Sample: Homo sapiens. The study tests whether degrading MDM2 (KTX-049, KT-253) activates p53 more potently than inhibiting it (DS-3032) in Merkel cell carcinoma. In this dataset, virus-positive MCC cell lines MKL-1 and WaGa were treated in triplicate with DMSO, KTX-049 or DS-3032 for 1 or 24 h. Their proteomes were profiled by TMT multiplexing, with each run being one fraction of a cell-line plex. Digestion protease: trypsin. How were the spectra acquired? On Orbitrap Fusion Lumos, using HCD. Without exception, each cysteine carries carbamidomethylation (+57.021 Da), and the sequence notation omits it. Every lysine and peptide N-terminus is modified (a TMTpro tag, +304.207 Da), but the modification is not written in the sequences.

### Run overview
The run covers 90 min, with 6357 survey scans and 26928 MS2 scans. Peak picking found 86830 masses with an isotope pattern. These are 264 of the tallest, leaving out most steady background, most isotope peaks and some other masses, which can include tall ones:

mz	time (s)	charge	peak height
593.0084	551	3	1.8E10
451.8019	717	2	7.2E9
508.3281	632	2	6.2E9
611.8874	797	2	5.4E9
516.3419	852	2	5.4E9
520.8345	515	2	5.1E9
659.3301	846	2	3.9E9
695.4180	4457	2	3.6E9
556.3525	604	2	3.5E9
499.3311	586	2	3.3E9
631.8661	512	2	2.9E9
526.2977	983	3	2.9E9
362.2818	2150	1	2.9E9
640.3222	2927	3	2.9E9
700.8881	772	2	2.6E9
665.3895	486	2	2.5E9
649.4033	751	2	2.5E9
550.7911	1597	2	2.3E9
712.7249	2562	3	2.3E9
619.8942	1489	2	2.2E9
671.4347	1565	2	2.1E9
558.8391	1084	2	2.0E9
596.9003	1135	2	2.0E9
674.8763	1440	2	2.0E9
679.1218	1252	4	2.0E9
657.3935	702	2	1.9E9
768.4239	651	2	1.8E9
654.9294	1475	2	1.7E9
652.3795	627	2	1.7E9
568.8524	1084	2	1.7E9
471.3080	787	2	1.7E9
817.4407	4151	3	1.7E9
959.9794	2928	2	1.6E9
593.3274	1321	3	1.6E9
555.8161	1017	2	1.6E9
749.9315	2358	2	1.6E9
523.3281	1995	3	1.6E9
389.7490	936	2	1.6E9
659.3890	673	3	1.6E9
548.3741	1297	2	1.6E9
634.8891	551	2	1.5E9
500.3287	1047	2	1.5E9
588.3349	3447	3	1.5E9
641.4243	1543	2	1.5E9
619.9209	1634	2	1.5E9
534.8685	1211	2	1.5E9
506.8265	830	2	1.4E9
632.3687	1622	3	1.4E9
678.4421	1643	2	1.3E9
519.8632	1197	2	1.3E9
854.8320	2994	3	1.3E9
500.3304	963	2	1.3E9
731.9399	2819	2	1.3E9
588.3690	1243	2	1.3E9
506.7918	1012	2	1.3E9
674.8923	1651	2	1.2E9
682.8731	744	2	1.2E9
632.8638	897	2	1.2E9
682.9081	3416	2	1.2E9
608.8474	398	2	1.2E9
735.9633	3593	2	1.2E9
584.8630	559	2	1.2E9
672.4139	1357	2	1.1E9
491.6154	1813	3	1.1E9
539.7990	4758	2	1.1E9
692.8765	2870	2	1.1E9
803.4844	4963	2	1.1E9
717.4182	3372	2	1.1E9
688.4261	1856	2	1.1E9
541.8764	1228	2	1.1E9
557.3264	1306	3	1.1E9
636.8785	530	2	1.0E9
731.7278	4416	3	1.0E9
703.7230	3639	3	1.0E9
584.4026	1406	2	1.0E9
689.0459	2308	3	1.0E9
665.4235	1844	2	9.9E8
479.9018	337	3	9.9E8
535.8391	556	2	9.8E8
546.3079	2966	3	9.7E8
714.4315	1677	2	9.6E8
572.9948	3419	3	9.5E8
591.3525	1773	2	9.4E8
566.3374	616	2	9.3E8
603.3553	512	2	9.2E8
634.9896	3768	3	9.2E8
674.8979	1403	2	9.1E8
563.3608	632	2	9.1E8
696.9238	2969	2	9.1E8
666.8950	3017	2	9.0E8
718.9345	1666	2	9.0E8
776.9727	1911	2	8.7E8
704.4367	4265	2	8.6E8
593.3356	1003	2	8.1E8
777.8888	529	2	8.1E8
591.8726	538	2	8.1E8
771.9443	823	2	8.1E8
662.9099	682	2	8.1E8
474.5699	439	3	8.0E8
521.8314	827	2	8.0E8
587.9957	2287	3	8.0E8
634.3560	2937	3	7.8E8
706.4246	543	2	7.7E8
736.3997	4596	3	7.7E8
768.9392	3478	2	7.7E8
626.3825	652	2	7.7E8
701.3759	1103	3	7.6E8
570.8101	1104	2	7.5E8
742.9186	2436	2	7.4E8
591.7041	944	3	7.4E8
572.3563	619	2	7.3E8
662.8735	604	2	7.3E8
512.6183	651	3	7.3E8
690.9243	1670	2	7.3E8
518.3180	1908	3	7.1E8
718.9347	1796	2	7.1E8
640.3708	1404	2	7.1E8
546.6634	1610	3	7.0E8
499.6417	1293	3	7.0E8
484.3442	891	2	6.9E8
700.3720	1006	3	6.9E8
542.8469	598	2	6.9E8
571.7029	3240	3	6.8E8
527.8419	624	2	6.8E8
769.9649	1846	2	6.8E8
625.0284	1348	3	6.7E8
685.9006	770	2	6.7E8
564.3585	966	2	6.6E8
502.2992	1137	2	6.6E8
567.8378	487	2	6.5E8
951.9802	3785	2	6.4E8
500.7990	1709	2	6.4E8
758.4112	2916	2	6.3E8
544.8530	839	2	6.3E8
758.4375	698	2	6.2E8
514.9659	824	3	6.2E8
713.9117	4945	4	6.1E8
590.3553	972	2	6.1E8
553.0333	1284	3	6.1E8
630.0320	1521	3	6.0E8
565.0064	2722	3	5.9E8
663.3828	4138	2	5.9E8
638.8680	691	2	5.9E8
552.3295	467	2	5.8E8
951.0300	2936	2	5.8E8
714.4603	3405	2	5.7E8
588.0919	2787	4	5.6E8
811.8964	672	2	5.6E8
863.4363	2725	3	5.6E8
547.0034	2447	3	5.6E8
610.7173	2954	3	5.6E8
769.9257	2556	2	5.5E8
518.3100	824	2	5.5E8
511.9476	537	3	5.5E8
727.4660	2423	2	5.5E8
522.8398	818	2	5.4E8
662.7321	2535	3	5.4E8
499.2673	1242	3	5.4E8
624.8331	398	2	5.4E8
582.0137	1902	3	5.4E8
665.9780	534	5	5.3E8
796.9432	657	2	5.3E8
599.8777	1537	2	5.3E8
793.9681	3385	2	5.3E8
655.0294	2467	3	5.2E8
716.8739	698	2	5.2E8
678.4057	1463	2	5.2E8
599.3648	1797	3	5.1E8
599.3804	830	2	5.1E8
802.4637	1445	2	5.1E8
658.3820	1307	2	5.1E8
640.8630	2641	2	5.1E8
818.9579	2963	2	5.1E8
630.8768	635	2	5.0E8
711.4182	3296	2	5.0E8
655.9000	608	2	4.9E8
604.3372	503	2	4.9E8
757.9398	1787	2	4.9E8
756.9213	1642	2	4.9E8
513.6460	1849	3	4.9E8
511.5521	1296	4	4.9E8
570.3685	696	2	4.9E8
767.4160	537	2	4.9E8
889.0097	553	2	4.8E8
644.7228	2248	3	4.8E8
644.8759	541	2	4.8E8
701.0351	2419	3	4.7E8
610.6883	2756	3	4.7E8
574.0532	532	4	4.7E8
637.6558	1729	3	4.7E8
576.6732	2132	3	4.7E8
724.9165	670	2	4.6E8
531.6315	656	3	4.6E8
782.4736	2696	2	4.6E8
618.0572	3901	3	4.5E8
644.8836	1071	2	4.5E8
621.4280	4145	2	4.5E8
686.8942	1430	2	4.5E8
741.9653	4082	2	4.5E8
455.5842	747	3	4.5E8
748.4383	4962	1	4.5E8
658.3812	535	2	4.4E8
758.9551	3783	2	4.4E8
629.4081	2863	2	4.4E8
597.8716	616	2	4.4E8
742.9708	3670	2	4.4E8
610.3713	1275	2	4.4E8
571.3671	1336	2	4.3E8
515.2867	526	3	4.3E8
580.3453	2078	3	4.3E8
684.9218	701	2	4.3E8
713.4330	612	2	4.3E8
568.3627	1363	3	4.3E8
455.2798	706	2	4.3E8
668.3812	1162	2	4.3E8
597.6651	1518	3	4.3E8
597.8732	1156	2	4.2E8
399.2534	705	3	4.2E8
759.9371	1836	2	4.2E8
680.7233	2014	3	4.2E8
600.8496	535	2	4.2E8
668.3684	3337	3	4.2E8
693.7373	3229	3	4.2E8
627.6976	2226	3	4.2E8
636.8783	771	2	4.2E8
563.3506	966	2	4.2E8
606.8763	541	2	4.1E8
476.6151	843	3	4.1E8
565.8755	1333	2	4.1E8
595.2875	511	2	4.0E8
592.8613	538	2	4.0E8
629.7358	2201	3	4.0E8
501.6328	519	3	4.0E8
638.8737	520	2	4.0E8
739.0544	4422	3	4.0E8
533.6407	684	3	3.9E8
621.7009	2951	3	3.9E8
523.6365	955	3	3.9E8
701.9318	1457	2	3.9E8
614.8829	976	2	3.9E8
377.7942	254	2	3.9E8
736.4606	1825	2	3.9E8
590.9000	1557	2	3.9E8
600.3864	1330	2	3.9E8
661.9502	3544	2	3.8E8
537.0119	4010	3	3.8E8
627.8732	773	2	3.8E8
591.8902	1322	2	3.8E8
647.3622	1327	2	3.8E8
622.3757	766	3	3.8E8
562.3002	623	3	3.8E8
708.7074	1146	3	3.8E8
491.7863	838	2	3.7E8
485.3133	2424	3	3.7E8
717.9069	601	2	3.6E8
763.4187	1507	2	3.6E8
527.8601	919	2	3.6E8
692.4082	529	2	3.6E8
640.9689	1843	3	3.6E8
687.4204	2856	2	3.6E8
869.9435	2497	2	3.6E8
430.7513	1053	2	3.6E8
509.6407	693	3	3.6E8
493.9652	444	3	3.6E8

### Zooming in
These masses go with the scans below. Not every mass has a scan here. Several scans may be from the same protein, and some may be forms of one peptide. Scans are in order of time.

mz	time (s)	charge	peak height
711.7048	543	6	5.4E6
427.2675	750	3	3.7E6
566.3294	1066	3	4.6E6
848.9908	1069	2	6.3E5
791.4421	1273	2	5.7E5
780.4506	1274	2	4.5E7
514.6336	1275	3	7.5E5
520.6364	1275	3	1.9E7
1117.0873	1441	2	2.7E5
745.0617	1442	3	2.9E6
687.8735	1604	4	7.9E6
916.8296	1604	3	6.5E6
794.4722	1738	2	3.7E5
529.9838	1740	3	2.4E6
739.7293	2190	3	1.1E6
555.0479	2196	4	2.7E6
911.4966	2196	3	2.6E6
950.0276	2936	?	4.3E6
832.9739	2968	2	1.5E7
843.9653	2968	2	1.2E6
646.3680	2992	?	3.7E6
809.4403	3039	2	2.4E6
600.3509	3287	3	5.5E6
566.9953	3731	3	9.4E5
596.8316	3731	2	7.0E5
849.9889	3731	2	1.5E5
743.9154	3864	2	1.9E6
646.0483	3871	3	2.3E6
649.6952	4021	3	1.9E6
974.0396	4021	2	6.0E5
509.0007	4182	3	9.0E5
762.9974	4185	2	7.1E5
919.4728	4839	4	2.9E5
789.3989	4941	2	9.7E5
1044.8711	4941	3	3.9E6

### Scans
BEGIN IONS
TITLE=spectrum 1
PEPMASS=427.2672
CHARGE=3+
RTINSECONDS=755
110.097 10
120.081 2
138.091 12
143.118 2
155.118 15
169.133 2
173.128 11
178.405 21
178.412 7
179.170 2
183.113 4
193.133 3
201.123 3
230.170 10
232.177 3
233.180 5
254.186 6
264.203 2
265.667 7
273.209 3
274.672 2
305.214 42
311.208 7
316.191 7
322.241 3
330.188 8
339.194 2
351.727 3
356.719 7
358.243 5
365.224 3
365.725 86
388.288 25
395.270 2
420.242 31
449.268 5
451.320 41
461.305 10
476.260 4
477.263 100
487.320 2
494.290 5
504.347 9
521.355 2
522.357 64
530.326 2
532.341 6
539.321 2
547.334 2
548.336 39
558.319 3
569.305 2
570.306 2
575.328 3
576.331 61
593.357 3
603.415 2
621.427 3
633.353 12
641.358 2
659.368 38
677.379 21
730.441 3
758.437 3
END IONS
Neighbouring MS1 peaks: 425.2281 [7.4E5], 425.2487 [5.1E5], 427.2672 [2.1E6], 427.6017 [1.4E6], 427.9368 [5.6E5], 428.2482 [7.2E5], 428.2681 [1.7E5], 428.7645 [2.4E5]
Match: DGVT(-18.01)VAK (confidence 0.90)
Assigned peaks: VT(-18.01)-CO internal at 155.118; VT(-18.01) internal at 183.113; whole tag at 305.214; b1 at 420.242; a2 at 449.268; y1 at 451.320; b2 at 477.263; y2-H2O at 504.347; y2 at 522.357; a3 at 548.336; b3-H2O at 558.319; b3 at 576.331; y3-H2O at 603.415; y3 at 621.427; b4-H2O at 641.358; b4 at 659.368; a5 at 730.441; b5 at 758.437

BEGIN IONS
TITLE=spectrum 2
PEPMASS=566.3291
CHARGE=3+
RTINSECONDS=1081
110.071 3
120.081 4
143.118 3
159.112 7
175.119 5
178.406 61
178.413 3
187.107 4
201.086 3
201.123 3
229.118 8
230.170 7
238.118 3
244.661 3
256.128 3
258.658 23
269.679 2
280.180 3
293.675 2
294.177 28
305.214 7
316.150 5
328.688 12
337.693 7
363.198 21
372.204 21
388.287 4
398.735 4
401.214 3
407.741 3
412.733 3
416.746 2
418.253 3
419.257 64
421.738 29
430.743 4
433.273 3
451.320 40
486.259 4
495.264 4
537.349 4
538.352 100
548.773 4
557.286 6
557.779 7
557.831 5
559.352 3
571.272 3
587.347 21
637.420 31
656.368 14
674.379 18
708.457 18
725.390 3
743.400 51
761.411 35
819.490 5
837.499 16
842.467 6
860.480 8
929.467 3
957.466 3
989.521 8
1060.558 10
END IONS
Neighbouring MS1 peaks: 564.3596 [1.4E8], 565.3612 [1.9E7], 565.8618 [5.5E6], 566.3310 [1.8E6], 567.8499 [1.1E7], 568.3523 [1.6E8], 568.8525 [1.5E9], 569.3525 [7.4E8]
Match: NPASSVEAVSK (confidence 0.99)
Assigned peaks: SV-CO internal at 159.112; SV internal at 187.107; EA internal at 201.086; VE-CO internal at 201.123; VE internal at 229.118; PAS-H2O internal at 238.118; PAS internal at 256.128; y2^2 at 269.679; whole tag at 305.214; SVE internal at 316.150; b1 at 419.257; y1 at 451.320; y2 at 538.352; a3 at 559.352; PASSVE internal at 571.272; b3 at 587.347; y3 at 637.420; b4-H2O at 656.368; b4 at 674.379; y4 at 708.457; b5-H2O at 743.400; b5 at 761.411; y5-H2O at 819.490; y5 at 837.499; b6-H2O at 842.467; b6 at 860.480; b7 at 989.521; b8 at 1060.558

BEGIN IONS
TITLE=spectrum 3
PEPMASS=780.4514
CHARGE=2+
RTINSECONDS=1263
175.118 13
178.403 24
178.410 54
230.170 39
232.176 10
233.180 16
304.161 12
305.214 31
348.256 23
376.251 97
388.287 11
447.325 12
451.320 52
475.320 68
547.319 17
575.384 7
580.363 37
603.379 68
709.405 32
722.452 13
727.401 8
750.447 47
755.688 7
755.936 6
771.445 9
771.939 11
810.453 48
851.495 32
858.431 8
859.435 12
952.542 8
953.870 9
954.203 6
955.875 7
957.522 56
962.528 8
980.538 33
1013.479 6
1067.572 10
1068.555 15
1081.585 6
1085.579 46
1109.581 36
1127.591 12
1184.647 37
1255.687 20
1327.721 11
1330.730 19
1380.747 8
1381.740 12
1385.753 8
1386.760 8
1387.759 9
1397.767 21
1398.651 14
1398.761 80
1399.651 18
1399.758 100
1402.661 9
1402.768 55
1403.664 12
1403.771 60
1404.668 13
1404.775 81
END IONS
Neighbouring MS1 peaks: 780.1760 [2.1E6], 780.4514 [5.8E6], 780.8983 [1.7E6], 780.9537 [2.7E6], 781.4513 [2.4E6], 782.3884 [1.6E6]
Match: AVQFTEEK (confidence 0.99)
Assigned peaks: whole tag at 305.214; a1 at 348.256; b1 at 376.251; a2 at 447.325; y1 at 451.320; b2 at 475.320; a3 at 575.384; y2 at 580.363; b3 at 603.379; y3 at 709.405; a4 at 722.452; b4 at 750.447; parent-H2O^2 at 771.445; parent-NH3^2 at 771.939; y4 at 810.453; b5 at 851.495; a6 at 952.542; y5 at 957.522; b6-H2O at 962.528; b6 at 980.538; y6-H2O at 1067.572; y6-NH3 at 1068.555; a7 at 1081.585; y6 at 1085.579; b7 at 1109.581; y7 at 1184.647

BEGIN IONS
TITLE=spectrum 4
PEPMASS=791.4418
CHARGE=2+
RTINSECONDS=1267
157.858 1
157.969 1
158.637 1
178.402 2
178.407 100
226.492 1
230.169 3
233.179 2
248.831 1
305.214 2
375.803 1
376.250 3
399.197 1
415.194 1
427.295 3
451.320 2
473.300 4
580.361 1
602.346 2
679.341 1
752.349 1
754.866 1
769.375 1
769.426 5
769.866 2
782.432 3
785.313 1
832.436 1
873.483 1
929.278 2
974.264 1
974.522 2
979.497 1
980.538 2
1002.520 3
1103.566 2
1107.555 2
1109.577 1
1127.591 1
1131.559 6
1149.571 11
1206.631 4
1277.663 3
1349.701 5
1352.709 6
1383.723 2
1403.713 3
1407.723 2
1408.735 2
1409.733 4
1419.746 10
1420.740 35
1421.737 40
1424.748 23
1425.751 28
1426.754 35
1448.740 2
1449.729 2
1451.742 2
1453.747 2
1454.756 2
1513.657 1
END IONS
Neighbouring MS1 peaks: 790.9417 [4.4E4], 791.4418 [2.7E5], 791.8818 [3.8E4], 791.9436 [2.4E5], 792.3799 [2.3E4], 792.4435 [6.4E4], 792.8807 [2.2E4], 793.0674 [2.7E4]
Match: AVQFTEEK with a sodium ion in place of a proton (+21.982 Da); the site is not settled (confidence 0.40) or something unlisted (confidence 0.60)
Assigned peaks: whole tag at 305.214; b1 at 376.250; y1 at 451.320; y2 at 580.361; parent-H2O^2 at 782.432; y4 at 832.436; a6 at 974.522; y5 at 979.497; b6 at 1002.520; a7 at 1103.566; y6 at 1107.555; b7 at 1131.559; y7 at 1206.631

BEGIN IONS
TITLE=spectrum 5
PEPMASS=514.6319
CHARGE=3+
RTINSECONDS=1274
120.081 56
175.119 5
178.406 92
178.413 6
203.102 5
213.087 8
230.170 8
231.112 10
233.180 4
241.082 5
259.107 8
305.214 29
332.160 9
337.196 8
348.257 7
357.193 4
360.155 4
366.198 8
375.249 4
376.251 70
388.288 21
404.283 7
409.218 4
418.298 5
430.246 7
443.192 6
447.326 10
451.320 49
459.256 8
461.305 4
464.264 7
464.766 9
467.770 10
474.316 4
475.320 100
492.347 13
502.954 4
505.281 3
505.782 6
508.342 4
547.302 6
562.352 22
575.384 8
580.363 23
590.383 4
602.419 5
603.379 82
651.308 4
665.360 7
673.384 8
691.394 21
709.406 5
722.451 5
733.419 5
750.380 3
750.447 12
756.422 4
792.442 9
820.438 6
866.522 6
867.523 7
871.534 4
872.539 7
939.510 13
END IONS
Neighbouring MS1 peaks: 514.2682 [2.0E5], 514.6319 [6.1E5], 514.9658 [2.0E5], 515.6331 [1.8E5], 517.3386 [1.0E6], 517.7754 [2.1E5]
Match: unidentified

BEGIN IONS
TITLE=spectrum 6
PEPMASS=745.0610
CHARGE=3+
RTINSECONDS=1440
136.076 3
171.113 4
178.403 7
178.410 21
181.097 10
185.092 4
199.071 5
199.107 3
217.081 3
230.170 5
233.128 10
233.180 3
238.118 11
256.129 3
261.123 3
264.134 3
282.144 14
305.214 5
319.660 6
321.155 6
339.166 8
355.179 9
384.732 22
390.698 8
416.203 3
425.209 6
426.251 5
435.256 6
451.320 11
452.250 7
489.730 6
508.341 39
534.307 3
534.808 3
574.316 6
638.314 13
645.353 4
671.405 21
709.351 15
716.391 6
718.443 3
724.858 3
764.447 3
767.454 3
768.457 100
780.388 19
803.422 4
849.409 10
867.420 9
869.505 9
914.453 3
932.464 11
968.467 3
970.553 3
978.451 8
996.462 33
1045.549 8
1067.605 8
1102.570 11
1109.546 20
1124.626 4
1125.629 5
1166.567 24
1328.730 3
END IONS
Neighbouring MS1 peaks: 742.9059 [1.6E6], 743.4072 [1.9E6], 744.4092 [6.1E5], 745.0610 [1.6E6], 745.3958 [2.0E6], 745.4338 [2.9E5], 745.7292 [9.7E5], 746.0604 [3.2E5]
Match: M(+15.99)ADAASELGPTTPYGK (confidence 0.99)
Assigned peaks: imm Y at 136.076; LG internal at 171.113; PT-H2O internal at 181.097; SE-H2O internal at 199.071; PT internal at 199.107; SE internal at 217.081; PY-CO internal at 233.128; GPT-H2O internal at 238.118; GPT internal at 256.129; PY internal at 261.123; whole tag at 305.214; y4^2 at 384.732; y5-H2O^2 at 426.251; y5^2 at 435.256; y1 at 451.320; b1 at 452.250; y2 at 508.341; y7^2 at 534.307; y7^2+i at 534.808; b3-CH4SO at 574.316; b3 at 638.314; b4-CH4SO at 645.353; y3 at 671.405; b4 at 709.351; b5-CH4SO at 716.391; y4 at 768.457; b5 at 780.388; b6-CH4SO at 803.422; b6-H2O at 849.409; b6 at 867.420; y5 at 869.505; b7-CH4SO at 932.464; a7 at 968.467; y6 at 970.553; b7-H2O at 978.451; b7 at 996.462; b8-CH4SO at 1045.549; y7 at 1067.605; b9-CH4SO at 1102.570; b8 at 1109.546; y8 at 1124.626; y8+i at 1125.629; b9 at 1166.567

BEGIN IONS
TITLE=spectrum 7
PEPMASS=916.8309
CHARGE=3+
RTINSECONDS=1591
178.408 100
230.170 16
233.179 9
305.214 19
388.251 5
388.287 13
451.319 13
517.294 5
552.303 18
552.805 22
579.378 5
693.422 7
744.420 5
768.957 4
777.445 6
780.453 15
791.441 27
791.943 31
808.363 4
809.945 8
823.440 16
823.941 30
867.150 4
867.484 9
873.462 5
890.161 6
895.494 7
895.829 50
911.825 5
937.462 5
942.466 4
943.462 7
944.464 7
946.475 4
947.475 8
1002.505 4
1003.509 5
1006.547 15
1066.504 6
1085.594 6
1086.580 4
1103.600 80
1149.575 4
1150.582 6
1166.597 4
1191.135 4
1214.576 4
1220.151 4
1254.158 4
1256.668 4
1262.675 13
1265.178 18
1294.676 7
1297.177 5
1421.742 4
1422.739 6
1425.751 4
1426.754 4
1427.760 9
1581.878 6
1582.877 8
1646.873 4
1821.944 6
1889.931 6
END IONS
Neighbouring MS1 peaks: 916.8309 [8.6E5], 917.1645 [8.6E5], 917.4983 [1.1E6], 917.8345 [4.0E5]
Match: M(+15.99)EGGIEEFKPPESNQK (confidence 0.99)
Assigned peaks: whole tag at 305.214; y1 at 451.319; b2-CH4SO at 517.294; y7^2 at 552.303; y7^2+i at 552.805; y2 at 579.378; y3 at 693.422; b5-CH4SO at 744.420; y4 at 780.453; b9^2 at 823.440; b9^2+i at 823.941; b6-CH4SO at 873.462; parent-CH4SO^3 at 895.494; b6 at 937.462; b7-CH4SO at 1002.505; b7-CH4SO+i at 1003.509; y6 at 1006.547; b7 at 1066.504; y7-H2O at 1085.594; y7-NH3 at 1086.580; y7 at 1103.600; b15^2 at 1149.575; b9-CH4SO at 1581.878; b9-CH4SO+i at 1582.877

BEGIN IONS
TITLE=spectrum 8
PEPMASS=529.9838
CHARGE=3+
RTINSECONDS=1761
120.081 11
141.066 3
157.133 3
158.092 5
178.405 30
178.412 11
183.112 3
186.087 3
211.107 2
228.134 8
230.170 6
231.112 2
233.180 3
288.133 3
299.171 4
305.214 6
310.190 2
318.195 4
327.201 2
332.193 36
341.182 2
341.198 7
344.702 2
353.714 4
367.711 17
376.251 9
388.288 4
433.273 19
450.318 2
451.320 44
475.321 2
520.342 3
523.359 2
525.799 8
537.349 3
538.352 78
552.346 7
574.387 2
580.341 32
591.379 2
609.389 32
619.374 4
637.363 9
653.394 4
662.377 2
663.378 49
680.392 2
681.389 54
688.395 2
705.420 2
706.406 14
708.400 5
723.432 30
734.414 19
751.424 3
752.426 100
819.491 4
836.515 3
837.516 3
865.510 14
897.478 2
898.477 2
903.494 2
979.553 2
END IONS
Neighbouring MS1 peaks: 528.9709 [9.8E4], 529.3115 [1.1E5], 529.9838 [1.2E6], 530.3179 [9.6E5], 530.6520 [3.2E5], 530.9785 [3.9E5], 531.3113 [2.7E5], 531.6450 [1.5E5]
Match: AGFTALNASK (confidence 0.99)
Assigned peaks: imm F at 120.081; NA-CO internal at 158.092; NA internal at 186.087; LN internal at 228.134; ALN internal at 299.171; whole tag at 305.214; b1 at 376.251; b2 at 433.273; y1 at 451.320; y2-H2O at 520.342; y2 at 538.352; a3 at 552.346; b3 at 580.341; y3-H2O at 591.379; y3 at 609.389; a4 at 653.394; b4-H2O at 663.378; b4 at 681.389; y4-H2O at 705.420; y4-NH3 at 706.406; y4 at 723.432; b5-H2O at 734.414; b5 at 752.426; y5-NH3 at 819.491; y5 at 836.515; a6 at 837.516; b6 at 865.510; b7 at 979.553

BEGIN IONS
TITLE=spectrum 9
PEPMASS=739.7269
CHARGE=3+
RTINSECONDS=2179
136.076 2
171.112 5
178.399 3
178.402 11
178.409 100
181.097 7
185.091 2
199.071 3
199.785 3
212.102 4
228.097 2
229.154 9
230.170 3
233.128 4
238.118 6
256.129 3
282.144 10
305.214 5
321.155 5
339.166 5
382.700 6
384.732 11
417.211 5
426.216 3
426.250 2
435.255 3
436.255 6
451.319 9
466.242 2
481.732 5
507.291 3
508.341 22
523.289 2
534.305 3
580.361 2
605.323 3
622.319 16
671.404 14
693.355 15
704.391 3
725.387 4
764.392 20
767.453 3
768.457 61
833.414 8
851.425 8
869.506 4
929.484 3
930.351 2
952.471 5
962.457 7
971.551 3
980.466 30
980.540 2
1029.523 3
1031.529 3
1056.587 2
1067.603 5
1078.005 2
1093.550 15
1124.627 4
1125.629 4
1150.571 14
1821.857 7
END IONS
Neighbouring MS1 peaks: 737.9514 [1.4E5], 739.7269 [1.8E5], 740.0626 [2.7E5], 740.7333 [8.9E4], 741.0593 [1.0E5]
Compared with scan 6, this peptide measures about 16.00 Da lighter. Recurring here: scan 6's y3, y4, y4^2, y5, y5^2, y7, y7^2 and y8. Shifted by that mass: that scan's b1 to 436.255, b3 to 622.319, b4 to 693.355, b5 to 764.392, b6 to 851.425.
Match: MADAASELGPTTPYGK (confidence 0.99)
Assigned peaks: imm Y at 136.076; LG internal at 171.112; GPT-H2O internal at 238.118; GPT internal at 256.129; whole tag at 305.214; y4^2 at 384.732; y5-H2O^2 at 426.250; y5^2 at 435.255; b1 at 436.255; y1 at 451.319; b2 at 507.291; y2 at 508.341; y7^2 at 534.305; b3 at 622.319; y3 at 671.404; b4 at 693.355; b5 at 764.392; y4 at 768.457; b6-H2O at 833.414; b6 at 851.425; y5 at 869.506; a7 at 952.471; b7-H2O at 962.457; b7 at 980.466; y7 at 1067.603; b8 at 1093.550; y8 at 1124.627; y8+i at 1125.629; b9 at 1150.571

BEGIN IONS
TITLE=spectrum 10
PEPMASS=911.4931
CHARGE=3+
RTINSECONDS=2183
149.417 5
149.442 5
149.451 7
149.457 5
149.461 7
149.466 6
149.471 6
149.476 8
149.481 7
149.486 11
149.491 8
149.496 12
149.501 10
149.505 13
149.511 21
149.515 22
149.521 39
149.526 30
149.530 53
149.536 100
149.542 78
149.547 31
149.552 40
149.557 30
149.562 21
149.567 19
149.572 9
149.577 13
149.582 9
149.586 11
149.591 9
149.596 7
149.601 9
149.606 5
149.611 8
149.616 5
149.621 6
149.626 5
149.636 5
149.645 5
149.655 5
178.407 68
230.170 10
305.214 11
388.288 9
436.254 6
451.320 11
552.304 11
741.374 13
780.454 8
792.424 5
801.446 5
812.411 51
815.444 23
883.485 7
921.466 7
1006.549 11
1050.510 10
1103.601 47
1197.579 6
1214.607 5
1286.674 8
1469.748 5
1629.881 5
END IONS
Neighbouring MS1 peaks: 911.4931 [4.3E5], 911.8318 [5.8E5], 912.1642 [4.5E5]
Against scan 7, the neutral mass is about 16.01 Da lighter. The peaks in common include scan 7's y1, y4, y6, y7 and y7^2. Shifted by that mass, divided by the ion's charge: scan 7's b6 to 921.466, b7 to 1050.510, b9^2 to 815.444.
Match: MEGGIEEFKPPESNQK (confidence 0.90)
Assigned peaks: whole tag at 305.214; b1 at 436.254; y1 at 451.320; y7^2 at 552.304; y4 at 780.454; b5 at 792.424; b9^2 at 815.444; b6 at 921.466; y6 at 1006.549; b7 at 1050.510; y7 at 1103.601; b8 at 1197.579; b9 at 1629.881

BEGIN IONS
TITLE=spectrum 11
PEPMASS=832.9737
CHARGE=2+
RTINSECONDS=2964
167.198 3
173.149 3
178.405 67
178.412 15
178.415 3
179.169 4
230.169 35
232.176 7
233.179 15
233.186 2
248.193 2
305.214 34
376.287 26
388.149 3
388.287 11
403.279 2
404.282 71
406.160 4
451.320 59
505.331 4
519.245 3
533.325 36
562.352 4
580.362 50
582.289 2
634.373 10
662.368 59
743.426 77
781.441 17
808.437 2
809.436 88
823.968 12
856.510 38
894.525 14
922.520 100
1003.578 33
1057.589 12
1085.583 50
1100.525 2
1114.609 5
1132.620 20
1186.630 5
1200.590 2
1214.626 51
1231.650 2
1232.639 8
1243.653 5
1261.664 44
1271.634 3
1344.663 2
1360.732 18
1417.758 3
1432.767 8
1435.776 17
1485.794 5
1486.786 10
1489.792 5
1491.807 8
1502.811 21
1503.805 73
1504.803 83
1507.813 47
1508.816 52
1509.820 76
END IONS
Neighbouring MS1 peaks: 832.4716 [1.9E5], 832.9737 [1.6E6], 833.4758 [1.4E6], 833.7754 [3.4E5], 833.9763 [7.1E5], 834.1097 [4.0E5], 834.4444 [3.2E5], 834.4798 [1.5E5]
Match: VEEFLYEK (confidence 0.99)
Assigned peaks: whole tag at 305.214; a1 at 376.287; EEF-H2O internal at 388.149; b1 at 404.282; EEF internal at 406.160; y1 at 451.320; a2 at 505.331; EEFL internal at 519.245; b2 at 533.325; y2-H2O at 562.352; y2 at 580.362; a3 at 634.373; b3 at 662.368; y3 at 743.426; a4 at 781.441; b4 at 809.436; parent-H2O^2 at 823.968; y4 at 856.510; a5 at 894.525; b5 at 922.520; y5 at 1003.578; a6 at 1057.589; b6 at 1085.583; y6-H2O at 1114.609; y6 at 1132.620; a7 at 1186.630; b7 at 1214.626; y7-H2O at 1243.653; y7 at 1261.664

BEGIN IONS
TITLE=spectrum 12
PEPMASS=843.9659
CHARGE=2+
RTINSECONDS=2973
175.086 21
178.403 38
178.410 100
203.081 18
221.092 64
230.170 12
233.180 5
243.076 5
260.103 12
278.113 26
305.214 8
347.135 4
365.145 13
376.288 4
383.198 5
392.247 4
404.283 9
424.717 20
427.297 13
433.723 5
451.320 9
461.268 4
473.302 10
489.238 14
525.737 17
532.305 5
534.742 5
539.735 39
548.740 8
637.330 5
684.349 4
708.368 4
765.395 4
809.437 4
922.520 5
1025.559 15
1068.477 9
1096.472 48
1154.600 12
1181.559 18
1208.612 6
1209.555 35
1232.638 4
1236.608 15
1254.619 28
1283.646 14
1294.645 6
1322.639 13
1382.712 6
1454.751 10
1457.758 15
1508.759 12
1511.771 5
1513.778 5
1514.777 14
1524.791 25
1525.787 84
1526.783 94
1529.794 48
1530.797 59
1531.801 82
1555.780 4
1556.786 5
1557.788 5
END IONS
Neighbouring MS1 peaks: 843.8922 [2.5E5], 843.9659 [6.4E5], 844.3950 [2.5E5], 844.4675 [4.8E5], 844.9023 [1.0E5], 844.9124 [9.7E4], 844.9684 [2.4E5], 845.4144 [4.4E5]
Match: VEEFLYEK with a sodium ion in place of a proton (+21.982 Da) (unlocalised) (confidence 0.40) or something unlisted (confidence 0.60)
Assigned peaks: whole tag at 305.214; a1 at 376.288; b1 at 404.283; y1 at 451.320; b4 at 809.437; b5 at 922.520; y5 at 1025.559; y6 at 1154.600; a7 at 1208.612; b7 at 1236.608; y7 at 1283.646

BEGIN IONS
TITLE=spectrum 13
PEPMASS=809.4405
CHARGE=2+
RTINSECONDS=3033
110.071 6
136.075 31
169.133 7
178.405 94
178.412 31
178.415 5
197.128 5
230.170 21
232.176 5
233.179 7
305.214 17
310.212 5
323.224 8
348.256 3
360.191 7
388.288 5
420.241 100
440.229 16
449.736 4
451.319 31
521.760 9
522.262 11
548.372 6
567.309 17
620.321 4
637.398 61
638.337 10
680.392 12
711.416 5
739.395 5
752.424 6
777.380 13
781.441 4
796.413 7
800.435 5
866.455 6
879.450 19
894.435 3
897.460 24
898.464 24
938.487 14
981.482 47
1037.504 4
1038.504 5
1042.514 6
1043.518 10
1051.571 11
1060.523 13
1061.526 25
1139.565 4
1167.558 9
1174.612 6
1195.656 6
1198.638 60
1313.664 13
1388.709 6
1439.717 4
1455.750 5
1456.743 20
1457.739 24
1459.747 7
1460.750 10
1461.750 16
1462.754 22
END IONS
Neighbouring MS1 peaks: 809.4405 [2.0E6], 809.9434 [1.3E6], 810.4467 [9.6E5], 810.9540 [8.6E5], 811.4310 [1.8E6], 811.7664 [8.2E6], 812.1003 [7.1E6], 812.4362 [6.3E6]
Match: N(+0.98)FLEGDWK (confidence 0.99)
Assigned peaks: whole tag at 305.214; b1 at 420.241; y1 at 451.319; b2 at 567.309; y2 at 637.398; b3 at 680.392; y3 at 752.424; parent-H2O^2 at 800.435; b5 at 866.455; y5 at 938.487; b6 at 981.482; y6 at 1051.571; a7 at 1139.565; b7 at 1167.558; y7 at 1198.638

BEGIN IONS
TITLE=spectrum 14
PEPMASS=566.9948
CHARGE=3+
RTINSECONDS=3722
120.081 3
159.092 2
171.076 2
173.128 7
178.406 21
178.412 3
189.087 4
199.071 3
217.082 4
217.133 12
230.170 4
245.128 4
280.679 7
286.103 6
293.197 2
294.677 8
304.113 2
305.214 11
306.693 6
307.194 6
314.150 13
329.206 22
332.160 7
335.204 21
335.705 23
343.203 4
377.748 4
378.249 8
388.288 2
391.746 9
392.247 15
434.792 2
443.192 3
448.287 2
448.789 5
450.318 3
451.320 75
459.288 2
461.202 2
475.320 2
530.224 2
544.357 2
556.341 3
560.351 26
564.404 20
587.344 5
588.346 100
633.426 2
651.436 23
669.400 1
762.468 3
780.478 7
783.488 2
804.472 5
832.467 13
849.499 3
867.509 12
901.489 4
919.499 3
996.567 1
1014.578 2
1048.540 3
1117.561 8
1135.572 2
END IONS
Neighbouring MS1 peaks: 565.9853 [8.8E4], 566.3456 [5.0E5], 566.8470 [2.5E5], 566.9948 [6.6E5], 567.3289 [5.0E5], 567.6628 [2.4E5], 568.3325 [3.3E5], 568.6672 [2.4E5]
Match: PWPFSESIK (confidence 0.99)
Assigned peaks: imm F at 120.081; imm W at 159.092; SE-CO internal at 189.087; SE-H2O internal at 199.071; SE internal at 217.082; PF-CO internal at 217.133; PF internal at 245.128; SES-H2O internal at 286.103; SES internal at 304.113; whole tag at 305.214; PFS-H2O internal at 314.150; PFS internal at 332.160; y1 at 451.320; PFSE internal at 461.202; a2 at 560.351; y2 at 564.404; b2 at 588.346; y3-H2O at 633.426; y3 at 651.436; y4-H2O at 762.468; y4 at 780.478; a4 at 804.472; b4 at 832.467; y5-H2O at 849.499; y5 at 867.509; b5-H2O at 901.489; b5 at 919.499; y6-H2O at 996.567; y6 at 1014.578; b6 at 1048.540; b7-H2O at 1117.561; b7 at 1135.572

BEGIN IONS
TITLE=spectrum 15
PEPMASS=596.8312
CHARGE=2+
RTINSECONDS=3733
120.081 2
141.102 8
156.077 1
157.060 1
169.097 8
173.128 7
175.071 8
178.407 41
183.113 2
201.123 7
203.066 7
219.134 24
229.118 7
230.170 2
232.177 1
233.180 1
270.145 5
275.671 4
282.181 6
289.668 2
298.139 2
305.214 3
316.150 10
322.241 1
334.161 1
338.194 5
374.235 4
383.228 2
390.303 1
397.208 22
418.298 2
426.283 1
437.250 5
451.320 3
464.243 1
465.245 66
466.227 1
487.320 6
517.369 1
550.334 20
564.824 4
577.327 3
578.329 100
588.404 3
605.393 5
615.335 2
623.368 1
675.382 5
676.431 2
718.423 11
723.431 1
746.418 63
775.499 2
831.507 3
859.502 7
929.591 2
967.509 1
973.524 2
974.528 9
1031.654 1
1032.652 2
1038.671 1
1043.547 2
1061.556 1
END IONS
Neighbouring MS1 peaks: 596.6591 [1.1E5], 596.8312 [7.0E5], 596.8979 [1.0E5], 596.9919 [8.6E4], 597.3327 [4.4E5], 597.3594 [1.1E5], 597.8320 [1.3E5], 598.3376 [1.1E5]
Match: CIPALDSL (confidence 0.99)
Assigned peaks: PA-CO internal at 141.102; PA internal at 169.097; DS-CO internal at 175.071; y2-H2O at 201.123; DS internal at 203.066; y2 at 219.134; LD internal at 229.118; IPA internal at 282.181; whole tag at 305.214; y3-H2O at 316.150; y3 at 334.161; PALD internal at 397.208; a1 at 437.250; b1 at 465.245; a2 at 550.334; b2 at 578.329; y6 at 615.335; b3 at 675.382; a4 at 718.423; b4 at 746.418; a5 at 831.507; b5 at 859.502; b6 at 974.528; b7-H2O at 1043.547; b7 at 1061.556

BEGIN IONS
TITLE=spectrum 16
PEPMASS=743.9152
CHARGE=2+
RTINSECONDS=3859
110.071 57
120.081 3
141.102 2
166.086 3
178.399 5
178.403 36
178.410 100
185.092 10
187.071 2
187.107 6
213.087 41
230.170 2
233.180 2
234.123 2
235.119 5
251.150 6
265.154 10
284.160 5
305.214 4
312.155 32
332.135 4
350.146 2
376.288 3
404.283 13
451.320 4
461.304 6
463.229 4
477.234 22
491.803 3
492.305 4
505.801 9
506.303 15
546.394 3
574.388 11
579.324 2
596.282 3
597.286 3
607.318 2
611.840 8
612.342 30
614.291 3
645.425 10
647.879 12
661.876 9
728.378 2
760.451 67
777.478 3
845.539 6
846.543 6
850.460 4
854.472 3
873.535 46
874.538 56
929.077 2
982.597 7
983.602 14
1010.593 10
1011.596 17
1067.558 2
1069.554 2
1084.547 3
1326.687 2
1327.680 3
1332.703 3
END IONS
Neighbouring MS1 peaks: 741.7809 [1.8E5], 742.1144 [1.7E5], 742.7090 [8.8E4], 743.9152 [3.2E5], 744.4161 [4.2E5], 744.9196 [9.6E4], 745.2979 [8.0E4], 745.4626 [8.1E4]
Match: VGLADLHPDVF (confidence 0.99)
Assigned peaks: imm H at 110.071; imm F at 120.081; y1 at 166.086; y2 at 265.154; whole tag at 305.214; PDV internal at 312.155; HPD internal at 350.146; a1 at 376.288; b1 at 404.283; b2 at 461.304; DLHP internal at 463.229; y4 at 477.234; b7^2 at 505.801; a3 at 546.394; b3 at 574.388; y5-H2O at 596.282; b9^2 at 611.840; y5 at 614.291; b4 at 645.425; b5 at 760.451; a6 at 845.539; a6+i at 846.543; b6 at 873.535; a7 at 982.597; b7 at 1010.593

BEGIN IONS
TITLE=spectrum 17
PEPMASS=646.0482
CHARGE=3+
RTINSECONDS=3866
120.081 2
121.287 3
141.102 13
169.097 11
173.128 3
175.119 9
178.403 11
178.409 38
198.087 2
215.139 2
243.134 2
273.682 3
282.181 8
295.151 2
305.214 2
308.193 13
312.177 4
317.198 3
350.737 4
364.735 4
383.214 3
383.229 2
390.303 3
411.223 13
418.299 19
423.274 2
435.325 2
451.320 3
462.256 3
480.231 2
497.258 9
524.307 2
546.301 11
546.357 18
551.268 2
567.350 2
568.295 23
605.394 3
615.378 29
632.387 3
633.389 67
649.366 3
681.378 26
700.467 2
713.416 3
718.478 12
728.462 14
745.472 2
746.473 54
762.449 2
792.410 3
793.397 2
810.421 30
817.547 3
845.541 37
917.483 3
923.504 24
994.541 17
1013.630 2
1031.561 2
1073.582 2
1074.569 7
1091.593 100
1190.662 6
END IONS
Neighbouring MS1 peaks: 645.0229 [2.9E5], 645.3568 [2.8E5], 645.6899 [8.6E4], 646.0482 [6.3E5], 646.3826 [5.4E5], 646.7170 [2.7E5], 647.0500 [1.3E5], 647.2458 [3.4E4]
Match: IQSIVPALEIANAHR (confidence 0.99)
Assigned peaks: PA-CO internal at 141.102; PA internal at 169.097; y1 at 175.119; LE-CO internal at 215.139; LE internal at 243.134; PAL internal at 282.181; y2-NH3 at 295.151; whole tag at 305.214; y2 at 312.177; y3 at 383.214; a1 at 390.303; PALE internal at 411.223; b1 at 418.299; y8^2 at 462.256; y4-NH3 at 480.231; y4 at 497.258; PALEI internal at 524.307; y10^2 at 546.301; b2 at 546.357; y5-NH3 at 551.268; y5 at 568.295; a3 at 605.394; b3-H2O at 615.378; b3 at 633.389; y6 at 681.378; a4 at 718.478; b4-H2O at 728.462; b4 at 746.473; y7-H2O at 792.410; y7-NH3 at 793.397; y7 at 810.421; a5 at 817.547; b5 at 845.541; y8 at 923.504; y9 at 994.541; b7 at 1013.630; y10-H2O at 1073.582; y10-NH3 at 1074.569; y10 at 1091.593; y11 at 1190.662

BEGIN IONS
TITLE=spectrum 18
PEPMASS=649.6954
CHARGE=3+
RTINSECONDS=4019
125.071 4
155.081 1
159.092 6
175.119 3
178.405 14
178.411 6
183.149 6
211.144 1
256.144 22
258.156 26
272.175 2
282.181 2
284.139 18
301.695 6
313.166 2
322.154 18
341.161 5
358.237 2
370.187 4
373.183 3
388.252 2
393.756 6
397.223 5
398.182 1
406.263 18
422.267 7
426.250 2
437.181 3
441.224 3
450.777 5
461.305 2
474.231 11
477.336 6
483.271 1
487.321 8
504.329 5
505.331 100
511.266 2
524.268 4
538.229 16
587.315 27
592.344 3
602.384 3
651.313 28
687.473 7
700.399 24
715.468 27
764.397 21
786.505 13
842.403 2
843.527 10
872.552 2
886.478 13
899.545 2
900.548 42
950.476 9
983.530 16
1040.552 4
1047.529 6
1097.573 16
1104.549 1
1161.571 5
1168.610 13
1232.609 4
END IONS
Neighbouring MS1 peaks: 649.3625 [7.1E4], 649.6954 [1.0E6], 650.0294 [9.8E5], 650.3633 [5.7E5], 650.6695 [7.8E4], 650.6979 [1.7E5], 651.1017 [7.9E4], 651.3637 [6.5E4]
Match: TVPIAGGPWLITDM(+15.99)R (confidence 0.99)
Assigned peaks: GP internal at 155.081; imm W at 159.092; y1 at 175.119; PI-CO internal at 183.149; PI internal at 211.144; PW-CO internal at 256.144; y2-CH4SO at 258.156; PIA internal at 282.181; PW internal at 284.139; y2 at 322.154; GPW internal at 341.161; y3-CH4SO at 373.183; PWL internal at 397.223; GGPW internal at 398.182; b1 at 406.263; y3 at 437.181; y4-CH4SO at 474.231; a2 at 477.336; b2-H2O at 487.321; b2 at 505.331; y8^2 at 524.268; y4 at 538.229; y5-CH4SO at 587.315; b3 at 602.384; y5 at 651.313; a4 at 687.473; y6-CH4SO at 700.399; b4 at 715.468; y6 at 764.397; b5 at 786.505; b6 at 843.527; a7 at 872.552; y7-CH4SO at 886.478; b7 at 900.548; y7 at 950.476; y8-CH4SO at 983.530; y9-CH4SO at 1040.552; y8 at 1047.529; y10-CH4SO at 1097.573; y9 at 1104.549; y10 at 1161.571; y11-CH4SO at 1168.610; y11 at 1232.609

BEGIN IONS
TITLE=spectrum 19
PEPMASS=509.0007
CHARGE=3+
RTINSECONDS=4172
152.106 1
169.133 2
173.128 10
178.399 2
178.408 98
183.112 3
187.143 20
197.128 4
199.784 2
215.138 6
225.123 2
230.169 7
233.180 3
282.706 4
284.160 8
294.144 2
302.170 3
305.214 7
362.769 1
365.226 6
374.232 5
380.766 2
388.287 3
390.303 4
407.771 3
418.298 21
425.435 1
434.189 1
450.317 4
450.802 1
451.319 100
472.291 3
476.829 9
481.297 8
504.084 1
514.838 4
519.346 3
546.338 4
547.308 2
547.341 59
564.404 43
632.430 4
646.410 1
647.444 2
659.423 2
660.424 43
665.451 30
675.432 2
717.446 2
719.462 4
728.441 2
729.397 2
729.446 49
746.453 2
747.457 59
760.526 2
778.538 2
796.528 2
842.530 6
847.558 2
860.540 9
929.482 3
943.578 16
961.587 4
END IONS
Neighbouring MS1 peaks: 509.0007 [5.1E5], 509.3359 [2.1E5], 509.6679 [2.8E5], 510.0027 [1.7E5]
Match: LELSLTLK (confidence 0.99)
Assigned peaks: LT-CO internal at 187.143; LT-H2O internal at 197.128; LT internal at 215.138; y2^2 at 282.706; SLT-H2O internal at 284.160; SLT internal at 302.170; whole tag at 305.214; y4-H2O^2 at 380.766; a1 at 390.303; b1 at 418.298; y1 at 451.319; a2 at 519.346; b2 at 547.341; y2 at 564.404; a3 at 632.430; y3-H2O at 647.444; b3 at 660.424; y3 at 665.451; a4 at 719.462; b4-H2O at 729.446; b4 at 747.457; y4-H2O at 760.526; y4 at 778.538; b5-H2O at 842.530; y5-H2O at 847.558; b5 at 860.540; b6-H2O at 943.578; b6 at 961.587

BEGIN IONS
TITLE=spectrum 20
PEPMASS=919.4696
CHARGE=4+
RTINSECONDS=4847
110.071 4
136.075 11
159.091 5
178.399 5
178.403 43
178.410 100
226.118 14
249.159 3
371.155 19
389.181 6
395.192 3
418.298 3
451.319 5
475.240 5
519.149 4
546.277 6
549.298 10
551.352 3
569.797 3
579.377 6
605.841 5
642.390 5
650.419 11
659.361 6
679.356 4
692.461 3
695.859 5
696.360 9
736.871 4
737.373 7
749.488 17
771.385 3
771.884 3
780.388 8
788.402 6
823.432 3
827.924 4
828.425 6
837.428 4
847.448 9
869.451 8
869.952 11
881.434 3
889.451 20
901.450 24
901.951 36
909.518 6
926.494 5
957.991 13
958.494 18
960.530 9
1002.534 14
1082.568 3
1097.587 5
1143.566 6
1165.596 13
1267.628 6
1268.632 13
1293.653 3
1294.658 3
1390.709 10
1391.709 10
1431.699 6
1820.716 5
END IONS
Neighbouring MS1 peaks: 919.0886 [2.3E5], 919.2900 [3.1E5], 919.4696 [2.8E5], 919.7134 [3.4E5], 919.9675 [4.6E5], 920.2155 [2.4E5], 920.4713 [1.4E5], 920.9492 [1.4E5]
Match: LAQDDLHIM(+15.99)DSLELPTGDPQYLTELAHYR (confidence 0.90)
Assigned peaks: imm H at 110.071; imm Y at 136.075; PTGD internal at 371.155; PQY internal at 389.181; b1 at 418.298; y3 at 475.240; y4 at 546.277; b7^2 at 549.298; b8^2 at 605.841; y5 at 659.361; b9^2 at 679.356; y11^2 at 695.859; b10^2 at 736.871; b10^2+i at 737.373; b11^2 at 780.388; y6 at 788.402; b12-H2O^2 at 827.924; b12-H2O^2+i at 828.425; b5 at 847.448; y7 at 889.451; b13^2 at 901.450; b13^2+i at 901.951; b14^2 at 957.991; b14^2+i at 958.494; b6 at 960.530; y8 at 1002.534; b7 at 1097.587; y9 at 1165.596; y10 at 1293.653; y10+i at 1294.658; y11 at 1390.709; y11+i at 1391.709

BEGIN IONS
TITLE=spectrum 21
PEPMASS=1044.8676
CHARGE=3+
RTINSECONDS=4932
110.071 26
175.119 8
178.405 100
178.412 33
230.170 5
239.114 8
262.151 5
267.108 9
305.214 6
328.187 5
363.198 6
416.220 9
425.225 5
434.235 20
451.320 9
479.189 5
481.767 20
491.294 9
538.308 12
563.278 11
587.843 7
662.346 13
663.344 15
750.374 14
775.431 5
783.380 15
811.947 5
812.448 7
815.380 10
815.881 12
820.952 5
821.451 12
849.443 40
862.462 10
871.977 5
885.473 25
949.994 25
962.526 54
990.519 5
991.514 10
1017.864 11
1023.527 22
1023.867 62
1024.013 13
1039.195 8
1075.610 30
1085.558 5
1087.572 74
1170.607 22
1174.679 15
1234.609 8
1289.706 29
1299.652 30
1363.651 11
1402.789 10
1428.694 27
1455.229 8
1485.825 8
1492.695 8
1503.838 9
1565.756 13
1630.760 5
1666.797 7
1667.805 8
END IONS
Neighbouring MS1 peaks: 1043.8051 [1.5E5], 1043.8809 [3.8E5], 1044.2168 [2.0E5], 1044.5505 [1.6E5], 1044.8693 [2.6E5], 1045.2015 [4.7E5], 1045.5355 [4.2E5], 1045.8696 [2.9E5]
Match: WGDSVLLVDLTHEEM(+15.99)PQSIVEATSR (confidence 0.99)
Assigned peaks: imm H at 110.071; y1 at 175.119; TH internal at 239.114; y2 at 262.151; HE internal at 267.108; whole tag at 305.214; LVD internal at 328.187; y3 at 363.198; y4 at 434.235; b1 at 491.294; y5 at 563.278; y6 at 662.346; b3 at 663.344; b4 at 750.374; y7 at 775.431; y14-CH4SO^2 at 783.380; b12-H2O^2 at 811.947; b12-H2O^2+i at 812.448; y14^2 at 815.380; y14^2+i at 815.881; b12^2 at 820.952; a5 at 821.451; b5 at 849.443; y8 at 862.462; b13^2 at 885.473; b14^2 at 949.994; b6 at 962.526; y9 at 990.519; parent-CH4SO^3 at 1023.527; parent-CH4SO^3+i at 1023.867; parent-NH3^3 at 1039.195; b7 at 1075.610; y10 at 1087.572; y11-CH4SO at 1170.607; b8 at 1174.679; y11 at 1234.609; b9 at 1289.706; y12-CH4SO at 1299.652; y12 at 1363.651; b10 at 1402.789; y13-CH4SO at 1428.694; b11-H2O at 1485.825; y13 at 1492.695; b11 at 1503.838; y14-CH4SO at 1565.756; y15-CH4SO at 1666.797; y15-CH4SO+i at 1667.805

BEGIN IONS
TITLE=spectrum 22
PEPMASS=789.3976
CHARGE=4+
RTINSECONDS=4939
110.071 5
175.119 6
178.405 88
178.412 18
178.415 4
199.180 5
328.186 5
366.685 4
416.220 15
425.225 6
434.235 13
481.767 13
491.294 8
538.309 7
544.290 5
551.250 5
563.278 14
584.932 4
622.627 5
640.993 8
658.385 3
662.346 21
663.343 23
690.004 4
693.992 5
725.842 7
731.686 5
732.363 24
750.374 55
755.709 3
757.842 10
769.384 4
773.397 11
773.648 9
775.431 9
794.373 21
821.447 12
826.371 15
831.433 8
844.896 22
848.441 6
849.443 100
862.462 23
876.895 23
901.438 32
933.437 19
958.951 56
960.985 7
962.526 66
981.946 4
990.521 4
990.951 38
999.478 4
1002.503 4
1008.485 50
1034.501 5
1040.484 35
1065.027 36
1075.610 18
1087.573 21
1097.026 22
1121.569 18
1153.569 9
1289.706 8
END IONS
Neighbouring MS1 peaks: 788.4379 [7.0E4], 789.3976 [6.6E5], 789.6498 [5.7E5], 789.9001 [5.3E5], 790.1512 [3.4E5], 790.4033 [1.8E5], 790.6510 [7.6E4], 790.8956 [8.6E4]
Against scan 21, this peptide measures about 21.98 Da heavier. The peaks in common include scan 21's y1, y4, y5, y6, y7, y8, y9 and y10. Shifted by that mass, divided by the ion's charge: scan 21's b14^2 to 960.985, y14^2 to 826.371.
Match: WGDSVLLVDLTHEEM(+15.99)PQSIVEATSR + a sodium ion in place of a proton (+21.982 Da) (site open) (confidence 0.90)
Assigned peaks: imm H at 110.071; y1 at 175.119; LVD internal at 328.186; y4 at 434.235; b1 at 491.294; y10^2 at 544.290; y14^3 at 551.250; y5 at 563.278; y15^3 at 584.932; y16^3 at 622.627; y6 at 662.346; b3 at 663.343; y18^3 at 693.992; y13-CH4SO^2 at 725.842; y19^3 at 731.686; b4-H2O at 732.363; b4 at 750.374; y13^2 at 757.842; y20^3 at 769.384; parent-CH4SO^4 at 773.397; parent-CH4SO^4+i at 773.648; y7 at 775.431; y14-CH4SO^2 at 794.373; a5 at 821.447; y14^2 at 826.371; b5-H2O at 831.433; y15-CH4SO^2 at 844.896; b5 at 849.443; y8 at 862.462; y15^2 at 876.895; y16-CH4SO^2 at 901.438; y16^2 at 933.437; y17-CH4SO^2 at 958.951; b14^2 at 960.985; b6 at 962.526; y17-H2O^2 at 981.946; y9 at 990.521; y17^2 at 990.951; y18-CH4SO^2 at 1008.485; b15^2 at 1034.501; y18^2 at 1040.484; y19-CH4SO^2 at 1065.027; b7 at 1075.610; y10 at 1087.573; y19^2 at 1097.026; y20-CH4SO^2 at 1121.569; y20^2 at 1153.569; b9 at 1289.706

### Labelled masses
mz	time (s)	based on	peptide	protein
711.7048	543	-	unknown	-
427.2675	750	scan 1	DGVT(-18.01)VAK	HSPD1
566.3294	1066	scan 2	NPASSVEAVSK	UBN1
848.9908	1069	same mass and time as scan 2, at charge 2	NPASSVEAVSK	UBN1
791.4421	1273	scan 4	AVQFTEEK with a sodium ion in place of a proton (+21.982 Da) (unlocalised) (only a guess)	SH3GLB2 (or a close relative), if the peptide is right
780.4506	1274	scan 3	AVQFTEEK	SH3GLB2 (or a close relative)
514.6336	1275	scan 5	unknown	-
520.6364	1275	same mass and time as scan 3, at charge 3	AVQFTEEK	SH3GLB2 (or a close relative)
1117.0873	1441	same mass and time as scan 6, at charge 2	M(+15.99)ADAASELGPTTPYGK	SH3GLB2
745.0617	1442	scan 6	M(+15.99)ADAASELGPTTPYGK	SH3GLB2
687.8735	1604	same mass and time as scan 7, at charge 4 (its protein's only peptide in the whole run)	M(+15.99)EGGIEEFKPPESNQK	RCOR3 (rests on one peptide)
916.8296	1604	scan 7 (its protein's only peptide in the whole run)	M(+15.99)EGGIEEFKPPESNQK	RCOR3 (rests on one peptide)
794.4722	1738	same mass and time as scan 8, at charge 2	AGFTALNASK	UBN1
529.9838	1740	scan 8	AGFTALNASK	UBN1
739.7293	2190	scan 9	MADAASELGPTTPYGK	SH3GLB2
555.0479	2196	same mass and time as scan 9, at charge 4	MADAASELGPTTPYGK	SH3GLB2
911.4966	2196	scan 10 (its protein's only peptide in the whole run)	MEGGIEEFKPPESNQK	RCOR3 (rests on one peptide)
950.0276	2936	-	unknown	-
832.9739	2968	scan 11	VEEFLYEK	SH3GLB2
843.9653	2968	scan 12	VEEFLYEK + a sodium ion in place of a proton (+21.982 Da) (site open) (only a guess)	SH3GLB2, if the peptide is right
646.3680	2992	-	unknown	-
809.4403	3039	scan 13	N(+0.98)FLEGDWK	SH3GLB2
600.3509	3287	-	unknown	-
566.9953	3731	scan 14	PWPFSESIK	ATG2B
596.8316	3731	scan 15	CIPALDSL	HSPD1
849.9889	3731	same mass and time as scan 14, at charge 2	PWPFSESIK	ATG2B
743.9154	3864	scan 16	VGLADLHPDVF	MRPL4
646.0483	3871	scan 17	IQSIVPALEIANAHR	HSPD1
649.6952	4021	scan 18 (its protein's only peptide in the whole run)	TVPIAGGPWLITDM(+15.99)R	SUFU (rests on one peptide)
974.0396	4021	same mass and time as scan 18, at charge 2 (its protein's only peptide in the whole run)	TVPIAGGPWLITDM(+15.99)R	SUFU (rests on one peptide)
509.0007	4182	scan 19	LELSLTLK	ATG2B
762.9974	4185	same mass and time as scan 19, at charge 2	LELSLTLK	ATG2B
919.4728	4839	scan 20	LAQDDLHIM(+15.99)DSLELPTGDPQYLTELAHYR	MRPL4
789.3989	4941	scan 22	WGDSVLLVDLTHEEM(+15.99)PQSIVEATSR with a sodium ion in place of a proton (+21.982 Da); the site is not settled	MRPL4
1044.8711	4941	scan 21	WGDSVLLVDLTHEEM(+15.99)PQSIVEATSR	MRPL4

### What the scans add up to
- Scans 1, 15 and 17: 3 peptides of 60 kDa heat shock protein, mitochondrial (HSPD1, P10809). These scans cover residues 76-82, 254-268 and 447-454 of its 573 residues.
- Scans 2 and 8: 2 peptides of Ubinuclein-1 (UBN1, Q9NPG3). These scans cover residues 223-232 and 668-678 of its 1134 residues.
- Scans 3, 6, 9, 11 and 13: 4 peptides of Endophilin-B2 (SH3GLB2, Q9NR46). These scans cover residues 19-26, 72-79, 98-113 and 146-153 of its 395 residues. 1 of the peptides could also come from a close relative. Scans 4 and 12 may belong here too.
- Scans 14 and 19: 2 peptides of Autophagy-related protein 2 homolog B (ATG2B, Q96BY7). These scans cover residues 2-10 and 292-299 of its 2078 residues.
- Scans 16, 20, 21 and 22: 3 peptides of Large ribosomal subunit protein uL4m (MRPL4, Q9BYD3). These scans cover residues 77-87, 182-210 and 212-236 of its 311 residues.